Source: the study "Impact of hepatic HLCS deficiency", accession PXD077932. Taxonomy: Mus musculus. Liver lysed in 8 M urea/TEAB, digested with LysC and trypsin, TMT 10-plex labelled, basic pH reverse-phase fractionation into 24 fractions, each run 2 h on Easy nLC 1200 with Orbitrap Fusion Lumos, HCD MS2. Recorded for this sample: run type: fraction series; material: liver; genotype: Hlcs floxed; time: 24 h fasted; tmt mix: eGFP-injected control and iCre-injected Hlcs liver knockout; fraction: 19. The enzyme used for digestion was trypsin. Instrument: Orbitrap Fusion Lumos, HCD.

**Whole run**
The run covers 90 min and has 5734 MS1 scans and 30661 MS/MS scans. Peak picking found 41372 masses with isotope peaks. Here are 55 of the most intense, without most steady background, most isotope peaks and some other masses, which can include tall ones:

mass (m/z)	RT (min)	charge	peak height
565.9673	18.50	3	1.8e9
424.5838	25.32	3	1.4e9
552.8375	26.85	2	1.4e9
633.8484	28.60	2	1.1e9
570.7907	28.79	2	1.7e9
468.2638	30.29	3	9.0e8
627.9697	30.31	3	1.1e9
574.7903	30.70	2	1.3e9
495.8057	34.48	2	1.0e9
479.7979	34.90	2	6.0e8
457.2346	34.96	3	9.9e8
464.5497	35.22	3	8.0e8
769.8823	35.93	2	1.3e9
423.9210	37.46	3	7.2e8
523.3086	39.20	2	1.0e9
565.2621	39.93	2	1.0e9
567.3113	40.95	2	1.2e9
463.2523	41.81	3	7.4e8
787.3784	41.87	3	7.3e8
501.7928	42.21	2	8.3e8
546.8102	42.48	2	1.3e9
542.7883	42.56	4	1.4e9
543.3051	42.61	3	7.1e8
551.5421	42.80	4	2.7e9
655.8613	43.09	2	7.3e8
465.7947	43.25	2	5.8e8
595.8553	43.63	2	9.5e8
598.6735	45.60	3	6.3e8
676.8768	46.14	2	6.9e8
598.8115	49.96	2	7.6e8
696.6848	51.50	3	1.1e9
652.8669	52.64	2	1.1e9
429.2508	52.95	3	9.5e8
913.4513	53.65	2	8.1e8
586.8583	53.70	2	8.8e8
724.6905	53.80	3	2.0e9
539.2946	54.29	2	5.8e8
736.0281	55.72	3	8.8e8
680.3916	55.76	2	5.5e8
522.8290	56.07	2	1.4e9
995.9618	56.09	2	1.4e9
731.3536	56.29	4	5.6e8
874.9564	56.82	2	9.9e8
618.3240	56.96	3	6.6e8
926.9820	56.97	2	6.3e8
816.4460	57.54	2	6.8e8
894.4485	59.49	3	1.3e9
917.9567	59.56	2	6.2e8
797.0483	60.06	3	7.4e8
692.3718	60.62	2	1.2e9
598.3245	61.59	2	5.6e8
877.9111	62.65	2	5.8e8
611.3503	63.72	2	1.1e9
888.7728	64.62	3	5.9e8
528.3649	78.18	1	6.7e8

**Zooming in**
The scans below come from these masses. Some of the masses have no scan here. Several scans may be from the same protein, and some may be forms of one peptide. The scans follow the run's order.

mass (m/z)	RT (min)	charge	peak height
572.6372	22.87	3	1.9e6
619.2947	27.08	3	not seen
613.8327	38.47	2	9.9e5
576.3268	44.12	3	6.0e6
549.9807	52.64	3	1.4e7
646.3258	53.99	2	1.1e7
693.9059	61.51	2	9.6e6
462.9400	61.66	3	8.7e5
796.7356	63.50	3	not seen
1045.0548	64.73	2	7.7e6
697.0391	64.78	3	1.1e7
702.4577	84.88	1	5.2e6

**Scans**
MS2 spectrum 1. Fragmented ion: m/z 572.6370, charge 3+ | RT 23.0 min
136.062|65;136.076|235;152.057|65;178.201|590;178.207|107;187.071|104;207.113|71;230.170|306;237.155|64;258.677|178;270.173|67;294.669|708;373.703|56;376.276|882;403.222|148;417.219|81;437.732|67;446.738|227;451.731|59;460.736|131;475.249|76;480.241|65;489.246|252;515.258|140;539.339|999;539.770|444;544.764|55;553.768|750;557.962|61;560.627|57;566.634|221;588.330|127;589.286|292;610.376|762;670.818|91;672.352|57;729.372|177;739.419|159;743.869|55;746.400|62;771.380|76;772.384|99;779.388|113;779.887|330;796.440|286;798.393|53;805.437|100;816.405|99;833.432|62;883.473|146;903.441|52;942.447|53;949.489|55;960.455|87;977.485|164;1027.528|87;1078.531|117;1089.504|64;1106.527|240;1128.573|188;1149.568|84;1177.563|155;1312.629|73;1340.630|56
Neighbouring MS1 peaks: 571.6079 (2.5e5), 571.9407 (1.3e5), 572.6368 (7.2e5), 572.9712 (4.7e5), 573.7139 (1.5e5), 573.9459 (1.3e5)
Annotation: [(376.276, "y1"), (539.339, "y2"), (270.173, "y2^2+"), (610.376, "y3"), (739.419, "y4"), (796.440, "y5"), (883.473, "y6"), (1027.528, "y8"), (1128.573, "y9"), (237.155, "b2^2+"), (588.330, "b3"), (294.669, "b3^2+"), (746.400, "b5"), (373.703, "b5^2+"), (833.432, "b6"), (417.219, "b6^2+"), (460.736, "b7^2+"), (977.485, "b8"), (489.246, "b8^2+"), (1106.527, "b9"), (553.768, "b9^2+"), (1177.563, "b10"), (589.286, "b10^2+"), (1340.630, "b11"), (670.818, "b11^2+"), (1312.629, "y11-H2O"), (672.352, "b4-NH3"), (729.372, "b5-NH3"), (816.405, "b6-NH3"), (903.441, "b7-NH3"), (451.731, "b7-H2O^2+"), (960.455, "b8-NH3"), (480.241, "b8-H2O^2+"), (1089.504, "b9-NH3"), (544.764, "b9-H2O^2+"), (805.437, "a6"), (949.489, "a8"), (1078.531, "a9"), (1149.568, "a10"), (566.634, "precursor-H2O^3+"), (187.071, "int(GE)"), (136.076, "immonium Y"), (230.170, "intact tag")]
Candidate: [+229.1629]-RSDTGSSGEAYK[+229.1629] - 99%

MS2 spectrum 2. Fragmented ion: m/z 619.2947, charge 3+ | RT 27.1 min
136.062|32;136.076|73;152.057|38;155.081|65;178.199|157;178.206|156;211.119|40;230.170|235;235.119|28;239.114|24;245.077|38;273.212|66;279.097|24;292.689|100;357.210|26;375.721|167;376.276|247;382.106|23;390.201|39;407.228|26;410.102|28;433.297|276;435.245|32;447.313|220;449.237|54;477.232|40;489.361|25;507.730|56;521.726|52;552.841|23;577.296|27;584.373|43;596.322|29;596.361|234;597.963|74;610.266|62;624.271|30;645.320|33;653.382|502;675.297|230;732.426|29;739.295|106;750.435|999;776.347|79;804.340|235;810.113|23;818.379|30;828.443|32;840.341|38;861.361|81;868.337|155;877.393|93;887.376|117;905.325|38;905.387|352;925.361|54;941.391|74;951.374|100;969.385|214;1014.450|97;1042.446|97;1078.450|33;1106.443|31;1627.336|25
Annotation: [(376.276, "y1"), (433.297, "y2"), (596.361, "y3"), (653.382, "y4"), (750.435, "y5"), (375.721, "y5^2+"), (390.201, "b1"), (477.232, "b2"), (624.271, "b3"), (739.295, "b4"), (868.337, "b5"), (969.385, "b6"), (1106.443, "b7"), (675.297, "b4-CH4SO"), (804.340, "b5-CH4SO"), (905.387, "b6-CH4SO"), (951.374, "b6-H2O"), (1042.446, "b7-CH4SO"), (449.237, "a2"), (840.341, "a5"), (941.391, "a6"), (1078.450, "a7"), (597.963, "precursor-CH4SO^3+"), (155.081, "int(PG)"), (211.119, "int(TH-CO)"), (235.119, "int(HP)"), (239.114, "int(TH)"), (245.077, "int(DE)"), (136.076, "immonium Y"), (230.170, "intact tag")]
Candidate: [+229.1629]-C[+57.0215]SM[+15.9949]DETHPGYGK[+229.1629] - 99%

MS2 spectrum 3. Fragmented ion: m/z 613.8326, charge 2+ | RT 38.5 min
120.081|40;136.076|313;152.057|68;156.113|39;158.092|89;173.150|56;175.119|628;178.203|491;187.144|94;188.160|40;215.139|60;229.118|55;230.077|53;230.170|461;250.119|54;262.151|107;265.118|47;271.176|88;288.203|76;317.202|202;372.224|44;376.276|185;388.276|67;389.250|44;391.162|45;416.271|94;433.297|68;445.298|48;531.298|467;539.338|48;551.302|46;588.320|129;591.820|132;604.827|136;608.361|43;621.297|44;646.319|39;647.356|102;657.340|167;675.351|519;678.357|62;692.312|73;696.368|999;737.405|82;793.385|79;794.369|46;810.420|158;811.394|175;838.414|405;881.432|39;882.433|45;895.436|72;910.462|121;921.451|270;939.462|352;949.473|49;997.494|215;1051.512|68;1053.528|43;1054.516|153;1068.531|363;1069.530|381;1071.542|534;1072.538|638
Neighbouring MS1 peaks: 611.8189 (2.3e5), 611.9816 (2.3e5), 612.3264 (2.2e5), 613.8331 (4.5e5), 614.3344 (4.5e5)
Annotation: [(175.119, "y1"), (288.203, "y2"), (389.250, "y3"), (696.368, "y6"), (811.394, "y7"), (910.462, "y8"), (317.202, "b1"), (416.271, "b2"), (531.298, "b3"), (588.320, "b4"), (675.351, "b5"), (838.414, "b6"), (939.462, "b7"), (158.092, "y1-NH3"), (271.176, "y2-NH3"), (372.224, "y3-NH3"), (678.357, "y6-H2O"), (793.385, "y7-H2O"), (794.369, "y7-NH3"), (657.340, "b5-H2O"), (921.451, "b7-H2O"), (388.276, "a2"), (647.356, "a5"), (810.420, "a6"), (604.827, "precursor-H2O^2+"), (187.144, "int(TI-CO)"), (215.139, "int(TI)"), (265.118, "int(YT)"), (136.076, "immonium Y"), (230.170, "intact tag")]
Candidate: [+229.1629]-SVDGSYTIR - 99%

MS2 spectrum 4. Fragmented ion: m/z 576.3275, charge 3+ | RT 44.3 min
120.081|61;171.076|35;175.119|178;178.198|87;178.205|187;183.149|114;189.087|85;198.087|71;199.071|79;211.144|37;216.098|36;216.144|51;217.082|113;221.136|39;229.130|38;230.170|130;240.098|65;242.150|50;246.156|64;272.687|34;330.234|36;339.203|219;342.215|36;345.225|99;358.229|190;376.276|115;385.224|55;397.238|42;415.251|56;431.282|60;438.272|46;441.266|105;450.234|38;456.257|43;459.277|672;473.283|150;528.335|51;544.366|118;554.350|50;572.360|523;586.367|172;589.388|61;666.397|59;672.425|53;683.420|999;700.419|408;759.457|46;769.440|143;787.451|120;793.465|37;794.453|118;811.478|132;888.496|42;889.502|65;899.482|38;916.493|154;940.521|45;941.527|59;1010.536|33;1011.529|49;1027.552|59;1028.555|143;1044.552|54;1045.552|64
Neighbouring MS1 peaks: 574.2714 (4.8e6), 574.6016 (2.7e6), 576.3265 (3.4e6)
Annotation: [(175.119, "y1"), (246.156, "y2"), (345.225, "y3"), (473.283, "y4"), (586.367, "y5"), (683.420, "y6"), (342.215, "y6^2+"), (811.478, "y7"), (940.521, "y8"), (1027.552, "y9"), (358.229, "b1"), (459.277, "b2"), (572.360, "b3"), (700.419, "b4"), (787.451, "b5"), (916.493, "b6"), (1044.552, "b7"), (229.130, "y2-NH3"), (456.257, "y4-NH3"), (666.397, "y6-NH3"), (794.453, "y7-NH3"), (1010.536, "y9-NH3"), (441.266, "b2-H2O"), (554.350, "b3-H2O"), (769.440, "b5-H2O"), (330.234, "a1"), (431.282, "a2"), (544.366, "a3"), (672.425, "a4"), (759.457, "a5"), (888.496, "a6"), (183.149, "int(PL-CO)"), (189.087, "int(SE-CO)"), (198.087, "int(QS-H2O)"), (199.071, "int(SE-H2O)"), (211.144, "int(PL)"), (216.098, "int(QS)"), (217.082, "int(SE)"), (242.150, "int(LQ)"), (339.203, "int(QPL)"), (438.272, "int(PLQV)"), (230.170, "intact tag"), (1045.552, "b7 isotope")]
Candidate: [+229.1629]-QTLQSEQPLQVAR - 99%

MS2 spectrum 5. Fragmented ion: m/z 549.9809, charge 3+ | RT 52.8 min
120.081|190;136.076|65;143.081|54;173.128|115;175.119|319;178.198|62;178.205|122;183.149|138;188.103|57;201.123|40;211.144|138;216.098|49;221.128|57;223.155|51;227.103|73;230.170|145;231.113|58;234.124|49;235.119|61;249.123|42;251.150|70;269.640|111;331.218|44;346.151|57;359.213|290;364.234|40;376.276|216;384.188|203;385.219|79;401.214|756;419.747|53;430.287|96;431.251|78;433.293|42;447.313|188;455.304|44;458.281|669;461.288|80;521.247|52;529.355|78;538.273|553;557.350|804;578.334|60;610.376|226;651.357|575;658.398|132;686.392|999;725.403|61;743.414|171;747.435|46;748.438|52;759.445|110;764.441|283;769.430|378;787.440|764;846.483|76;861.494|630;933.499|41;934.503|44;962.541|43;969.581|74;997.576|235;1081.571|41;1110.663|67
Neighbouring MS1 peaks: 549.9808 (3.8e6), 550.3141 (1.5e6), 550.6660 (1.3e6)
Annotation: [(175.119, "y1"), (401.214, "y3"), (538.273, "y4"), (269.640, "y4^2+"), (651.357, "y5"), (764.441, "y6"), (861.494, "y7"), (431.251, "y7^2+"), (962.541, "y8"), (359.213, "b1"), (458.281, "b2"), (557.350, "b3"), (686.392, "b4"), (787.440, "b5"), (997.576, "b7"), (1110.663, "b8"), (384.188, "y3-NH3"), (521.247, "y4-NH3"), (769.430, "b5-H2O"), (331.218, "a1"), (430.287, "a2"), (529.355, "a3"), (658.398, "a4"), (759.445, "a5"), (969.581, "a7"), (183.149, "int(PL-CO)"), (211.144, "int(PL)"), (223.155, "int(LH-CO)"), (227.103, "int(PE)"), (235.119, "int(HP)"), (251.150, "int(LH)"), (364.234, "int(LLH)"), (461.288, "int(PLLH)"), (230.170, "intact tag")]
Candidate: [+229.1629]-EVVETPLLHPER - 99%

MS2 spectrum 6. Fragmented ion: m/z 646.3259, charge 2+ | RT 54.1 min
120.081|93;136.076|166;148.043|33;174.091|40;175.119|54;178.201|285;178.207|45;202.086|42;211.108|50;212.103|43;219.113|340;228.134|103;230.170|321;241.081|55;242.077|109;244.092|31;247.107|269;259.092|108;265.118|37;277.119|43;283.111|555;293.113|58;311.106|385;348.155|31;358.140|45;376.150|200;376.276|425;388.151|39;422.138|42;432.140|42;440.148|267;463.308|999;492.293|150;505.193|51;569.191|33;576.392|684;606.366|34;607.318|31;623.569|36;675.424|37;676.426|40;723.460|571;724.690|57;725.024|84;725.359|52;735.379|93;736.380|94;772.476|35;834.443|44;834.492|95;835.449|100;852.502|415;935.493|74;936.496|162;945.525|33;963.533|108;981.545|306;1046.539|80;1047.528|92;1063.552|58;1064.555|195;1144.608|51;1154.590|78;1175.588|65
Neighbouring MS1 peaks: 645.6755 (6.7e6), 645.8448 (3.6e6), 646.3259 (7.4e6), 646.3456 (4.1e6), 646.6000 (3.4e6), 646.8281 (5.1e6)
Annotation: [(376.276, "y1"), (463.308, "y2"), (576.392, "y3"), (723.460, "y4"), (852.502, "y5"), (981.545, "y6"), (1144.608, "y7"), (311.106, "b2"), (440.148, "b3"), (569.191, "b4"), (834.492, "y5-H2O"), (963.533, "y6-H2O"), (247.107, "b2-CH4SO"), (376.150, "b3-CH4SO"), (422.138, "b3-H2O"), (505.193, "b4-CH4SO"), (283.111, "a2"), (241.081, "int(EE-H2O)"), (259.092, "int(EE)"), (265.118, "int(YE-CO)"), (277.119, "int(EF)"), (293.113, "int(YE)"), (120.081, "immonium F"), (136.076, "immonium Y"), (230.170, "intact tag")]
Candidate: M[+15.9949]YEEFLSK[+229.1629] - 99%

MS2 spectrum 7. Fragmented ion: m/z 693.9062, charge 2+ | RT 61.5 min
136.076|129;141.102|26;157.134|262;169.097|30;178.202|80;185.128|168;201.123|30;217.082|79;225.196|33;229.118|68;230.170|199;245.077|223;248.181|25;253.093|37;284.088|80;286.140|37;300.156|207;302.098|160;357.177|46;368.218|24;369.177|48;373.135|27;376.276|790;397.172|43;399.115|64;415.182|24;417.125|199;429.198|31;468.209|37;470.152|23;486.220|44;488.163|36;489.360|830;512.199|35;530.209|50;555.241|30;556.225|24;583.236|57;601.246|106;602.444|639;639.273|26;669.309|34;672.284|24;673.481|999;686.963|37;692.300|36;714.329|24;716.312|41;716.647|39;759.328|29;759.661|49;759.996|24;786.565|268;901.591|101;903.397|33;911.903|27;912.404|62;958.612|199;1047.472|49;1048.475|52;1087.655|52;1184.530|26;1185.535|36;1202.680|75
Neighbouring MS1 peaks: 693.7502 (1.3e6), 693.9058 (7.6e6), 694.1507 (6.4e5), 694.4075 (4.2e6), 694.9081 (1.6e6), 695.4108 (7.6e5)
Annotation: [(376.276, "y1"), (489.360, "y2"), (602.444, "y3"), (673.481, "y4"), (786.565, "y5"), (901.591, "y6"), (958.612, "y7"), (1087.655, "y8"), (1202.680, "y9"), (185.128, "b2"), (300.156, "b3"), (429.198, "b4"), (486.220, "b5"), (601.246, "b6"), (714.329, "b7"), (468.209, "b5-H2O"), (583.236, "b6-H2O"), (157.134, "a2"), (201.123, "int(LD-CO)"), (217.082, "int(DE-CO)"), (229.118, "int(LD)"), (245.077, "int(DE)"), (284.088, "int(DEG-H2O)"), (286.140, "int(GDI)"), (302.098, "int(DEG)"), (357.177, "int(GDIA)"), (415.182, "int(LDEG)"), (417.125, "int(DEGD)"), (230.170, "intact tag")]
Candidate: ALDEGDIALLK[+229.1629] - 99%

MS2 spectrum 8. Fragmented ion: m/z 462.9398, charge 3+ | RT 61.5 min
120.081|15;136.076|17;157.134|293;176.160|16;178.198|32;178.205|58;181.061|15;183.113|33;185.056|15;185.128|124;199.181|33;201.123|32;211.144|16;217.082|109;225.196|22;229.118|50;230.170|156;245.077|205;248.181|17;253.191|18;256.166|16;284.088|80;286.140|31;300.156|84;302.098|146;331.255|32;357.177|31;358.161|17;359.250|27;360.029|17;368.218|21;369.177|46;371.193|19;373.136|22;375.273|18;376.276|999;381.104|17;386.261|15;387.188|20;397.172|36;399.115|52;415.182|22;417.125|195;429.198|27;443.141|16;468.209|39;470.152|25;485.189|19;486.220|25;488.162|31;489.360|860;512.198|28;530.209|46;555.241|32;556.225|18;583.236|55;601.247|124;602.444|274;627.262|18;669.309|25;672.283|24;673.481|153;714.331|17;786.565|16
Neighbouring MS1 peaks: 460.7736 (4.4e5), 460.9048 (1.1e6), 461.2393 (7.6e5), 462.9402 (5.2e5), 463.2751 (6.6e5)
Same neutral mass as scan 7, at another charge and at about the same time. Recurring here: that scan's b5, b6, b7, y1, y2, y3, y4 and y5.
Annotation: [(376.276, "y1"), (489.360, "y2"), (602.444, "y3"), (673.481, "y4"), (786.565, "y5"), (185.128, "b2"), (300.156, "b3"), (429.198, "b4"), (486.220, "b5"), (601.247, "b6"), (714.331, "b7"), (359.250, "y1-NH3"), (468.209, "b5-H2O"), (583.236, "b6-H2O"), (157.134, "a2"), (201.123, "int(LD-CO)"), (217.082, "int(DE-CO)"), (229.118, "int(LD)"), (245.077, "int(DE)"), (284.088, "int(DEG-H2O)"), (286.140, "int(GDI)"), (302.098, "int(DEG)"), (357.177, "int(GDIA)"), (358.161, "int(LDE)"), (415.182, "int(LDEG)"), (417.125, "int(DEGD)"), (230.170, "intact tag")]
Candidate: ALDEGDIALLK[+229.1629] - 99%

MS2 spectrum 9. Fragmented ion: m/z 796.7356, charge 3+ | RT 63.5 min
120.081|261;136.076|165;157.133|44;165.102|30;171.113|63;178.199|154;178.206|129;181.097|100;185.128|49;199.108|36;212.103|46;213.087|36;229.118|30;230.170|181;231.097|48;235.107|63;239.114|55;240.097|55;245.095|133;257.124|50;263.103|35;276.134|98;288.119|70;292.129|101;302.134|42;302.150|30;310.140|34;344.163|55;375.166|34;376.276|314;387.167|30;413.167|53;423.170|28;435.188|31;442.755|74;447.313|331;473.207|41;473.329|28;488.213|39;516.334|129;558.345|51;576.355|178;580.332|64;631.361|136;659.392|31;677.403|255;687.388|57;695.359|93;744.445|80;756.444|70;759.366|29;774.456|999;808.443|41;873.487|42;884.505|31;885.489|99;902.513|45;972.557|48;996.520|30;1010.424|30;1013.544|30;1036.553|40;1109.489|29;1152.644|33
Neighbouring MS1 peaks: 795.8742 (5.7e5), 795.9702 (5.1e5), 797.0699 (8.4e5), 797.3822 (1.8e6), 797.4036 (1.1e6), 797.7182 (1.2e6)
Annotation: [(376.276, "y1"), (447.313, "y2"), (576.355, "y3"), (677.403, "y4"), (774.456, "y5"), (902.513, "y6"), (185.128, "b2"), (558.345, "y3-H2O"), (659.392, "y4-H2O"), (756.444, "y5-H2O"), (884.505, "y6-H2O"), (885.489, "y6-NH3"), (442.755, "y6-H2O^2+"), (1013.544, "y7-NH3"), (759.366, "b7-H2O"), (157.133, "a2"), (171.113, "int(PT-CO)"), (181.097, "int(PT-H2O)"), (199.108, "int(PT)"), (213.087, "int(TE-H2O)"), (231.097, "int(TE)"), (235.107, "int(DF-CO)"), (257.124, "int(QQ)"), (263.103, "int(DF)"), (276.134, "int(FQ)"), (288.119, "int(TAD)"), (292.129, "int(YQ)"), (302.134, "int(TEA)"), (435.188, "int(FTAD)"), (120.081, "immonium F"), (136.076, "immonium Y"), (230.170, "intact tag")]
Candidate: ALYQTEAFTADFQQPTEAK[+229.1629] - 90%

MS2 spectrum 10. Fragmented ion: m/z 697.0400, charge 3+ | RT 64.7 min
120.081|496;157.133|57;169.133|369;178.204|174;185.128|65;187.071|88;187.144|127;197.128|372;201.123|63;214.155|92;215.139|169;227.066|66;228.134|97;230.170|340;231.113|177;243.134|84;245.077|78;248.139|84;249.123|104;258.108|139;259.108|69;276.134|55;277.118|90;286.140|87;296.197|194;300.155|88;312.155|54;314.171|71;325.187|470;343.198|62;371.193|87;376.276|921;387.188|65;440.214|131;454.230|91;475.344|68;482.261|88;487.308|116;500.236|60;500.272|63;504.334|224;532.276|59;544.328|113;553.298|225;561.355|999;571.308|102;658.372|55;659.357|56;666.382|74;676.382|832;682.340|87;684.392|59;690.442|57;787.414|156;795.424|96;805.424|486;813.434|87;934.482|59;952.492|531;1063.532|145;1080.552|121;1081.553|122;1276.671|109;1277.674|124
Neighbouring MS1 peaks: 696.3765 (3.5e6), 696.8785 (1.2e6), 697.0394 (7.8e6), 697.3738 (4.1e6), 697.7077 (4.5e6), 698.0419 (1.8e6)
Annotation: [(376.276, "y1"), (504.334, "y2"), (561.355, "y3"), (676.382, "y4"), (805.424, "y5"), (952.492, "y6"), (1080.552, "y7"), (1276.671, "y9"), (795.424, "y12^2+"), (215.139, "b2"), (500.272, "b5"), (571.308, "b6"), (684.392, "b7"), (813.434, "b8"), (487.308, "y2-NH3"), (544.328, "y3-NH3"), (658.372, "y4-H2O"), (659.357, "y4-NH3"), (787.414, "y5-H2O"), (934.482, "y6-H2O"), (1063.532, "y7-NH3"), (197.128, "b2-H2O"), (296.197, "b3-H2O"), (482.261, "b5-H2O"), (553.298, "b6-H2O"), (666.382, "b7-H2O"), (187.144, "a2"), (157.133, "int(AL-CO)"), (185.128, "int(AL)"), (187.071, "int(AD)"), (201.123, "int(TV)"), (227.066, "int(ED-H2O)"), (228.134, "int(VQ)"), (243.134, "int(LE)"), (245.077, "int(ED)"), (248.139, "int(QF-CO)"), (249.123, "int(FE-CO)"), (258.108, "int(ADA)"), (259.108, "int(FE-H2O)"), (276.134, "int(QF)"), (277.118, "int(FE)"), (286.140, "int(VAD)"), (300.155, "int(DAL)"), (314.171, "int(ALE)"), (325.187, "int(PVQ)"), (371.193, "int(ADAL)"), (387.188, "int(TVAD)"), (454.230, "int(EPVQ)"), (120.081, "immonium F"), (230.170, "intact tag"), (1081.553, "y7 isotope"), (1277.674, "y9 isotope")]
Candidate: LTVADALEPVQFEDGQK[+229.1629] - 99%

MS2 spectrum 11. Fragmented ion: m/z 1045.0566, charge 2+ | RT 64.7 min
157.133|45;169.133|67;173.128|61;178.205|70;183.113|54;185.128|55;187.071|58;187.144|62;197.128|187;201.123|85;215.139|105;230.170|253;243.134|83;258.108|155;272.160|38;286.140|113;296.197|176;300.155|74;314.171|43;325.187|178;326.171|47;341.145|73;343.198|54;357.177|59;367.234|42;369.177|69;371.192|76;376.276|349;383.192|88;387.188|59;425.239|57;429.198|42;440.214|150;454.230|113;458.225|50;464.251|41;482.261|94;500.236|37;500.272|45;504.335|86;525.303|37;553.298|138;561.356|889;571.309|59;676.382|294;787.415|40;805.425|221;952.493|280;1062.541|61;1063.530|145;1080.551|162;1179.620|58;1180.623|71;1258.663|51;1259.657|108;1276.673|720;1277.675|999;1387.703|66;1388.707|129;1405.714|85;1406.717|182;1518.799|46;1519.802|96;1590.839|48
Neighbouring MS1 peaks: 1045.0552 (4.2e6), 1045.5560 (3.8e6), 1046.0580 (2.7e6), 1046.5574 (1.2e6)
The same neutral mass as scan 10, at another charge and at about the same time. Recurring here: that scan's y1, y2, y3, y4, y5, y6, y7 and y9.
Annotation: [(376.276, "y1"), (504.335, "y2"), (561.356, "y3"), (676.382, "y4"), (805.425, "y5"), (952.493, "y6"), (1080.551, "y7"), (1179.620, "y8"), (1276.673, "y9"), (1405.714, "y10"), (1518.799, "y11"), (215.139, "b2"), (500.272, "b5"), (571.309, "b6"), (787.415, "y5-H2O"), (1062.541, "y7-H2O"), (1063.530, "y7-NH3"), (1258.663, "y9-H2O"), (1259.657, "y9-NH3"), (1387.703, "y10-H2O"), (197.128, "b2-H2O"), (296.197, "b3-H2O"), (367.234, "b4-H2O"), (482.261, "b5-H2O"), (553.298, "b6-H2O"), (187.144, "a2"), (157.133, "int(AL-CO)"), (173.128, "int(TV-CO)"), (183.113, "int(TV-H2O)"), (185.128, "int(AL)"), (187.071, "int(AD)"), (201.123, "int(TV)"), (243.134, "int(LE)"), (258.108, "int(ADA)"), (272.160, "int(TVA)"), (286.140, "int(VAD)"), (300.155, "int(DAL)"), (314.171, "int(ALE)"), (325.187, "int(PVQ)"), (326.171, "int(EPV)"), (357.177, "int(VADA)"), (371.192, "int(ADAL)"), (387.188, "int(TVAD)"), (429.198, "int(DALE)"), (454.230, "int(EPVQ)"), (230.170, "intact tag"), (1180.623, "y8 isotope"), (1277.675, "y9 isotope")]
Candidate: LTVADALEPVQFEDGQK[+229.1629] - 99%

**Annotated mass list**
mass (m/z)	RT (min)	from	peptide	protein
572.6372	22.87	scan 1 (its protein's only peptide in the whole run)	[+229.1629]-RSDTGSSGEAYK[+229.1629]	Parl (rests on one peptide)
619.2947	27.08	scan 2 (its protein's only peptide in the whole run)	[+229.1629]-C[+57.0215]SM[+15.9949]DETHPGYGK[+229.1629]	Phkg2 (rests on one peptide)
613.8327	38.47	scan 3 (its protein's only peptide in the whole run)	[+229.1629]-SVDGSYTIR	Vcam1 (rests on one peptide)
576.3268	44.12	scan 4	[+229.1629]-QTLQSEQPLQVAR	Psmc2
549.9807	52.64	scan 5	[+229.1629]-EVVETPLLHPER	Psmc2
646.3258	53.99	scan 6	M[+15.9949]YEEFLSK[+229.1629]	Prkar1a (or a close relative)
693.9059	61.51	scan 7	ALDEGDIALLK[+229.1629]	Psmc2
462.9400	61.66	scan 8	ALDEGDIALLK[+229.1629]	Psmc2
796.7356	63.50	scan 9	ALYQTEAFTADFQQPTEAK[+229.1629]	Serpina3k
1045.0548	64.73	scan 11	LTVADALEPVQFEDGQK[+229.1629]	Prkar1a
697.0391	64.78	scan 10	LTVADALEPVQFEDGQK[+229.1629]	Prkar1a
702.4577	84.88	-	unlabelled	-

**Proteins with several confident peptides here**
- Scans 4, 5, 7 and 8: 3 peptides of 26S proteasome regulatory subunit 7 (Psmc2, P46471). These scans cover residues 24-34, 85-97 and 189-200 of its 433 residues.
- Scans 6, 10 and 11: 2 peptides of cAMP-dependent protein kinase type I-alpha regulatory subunit (Prkar1a, Q9DBC7). These scans cover residues 245-252 and 265-281 of its 381 residues. 1 of the peptides could also come from a close relative.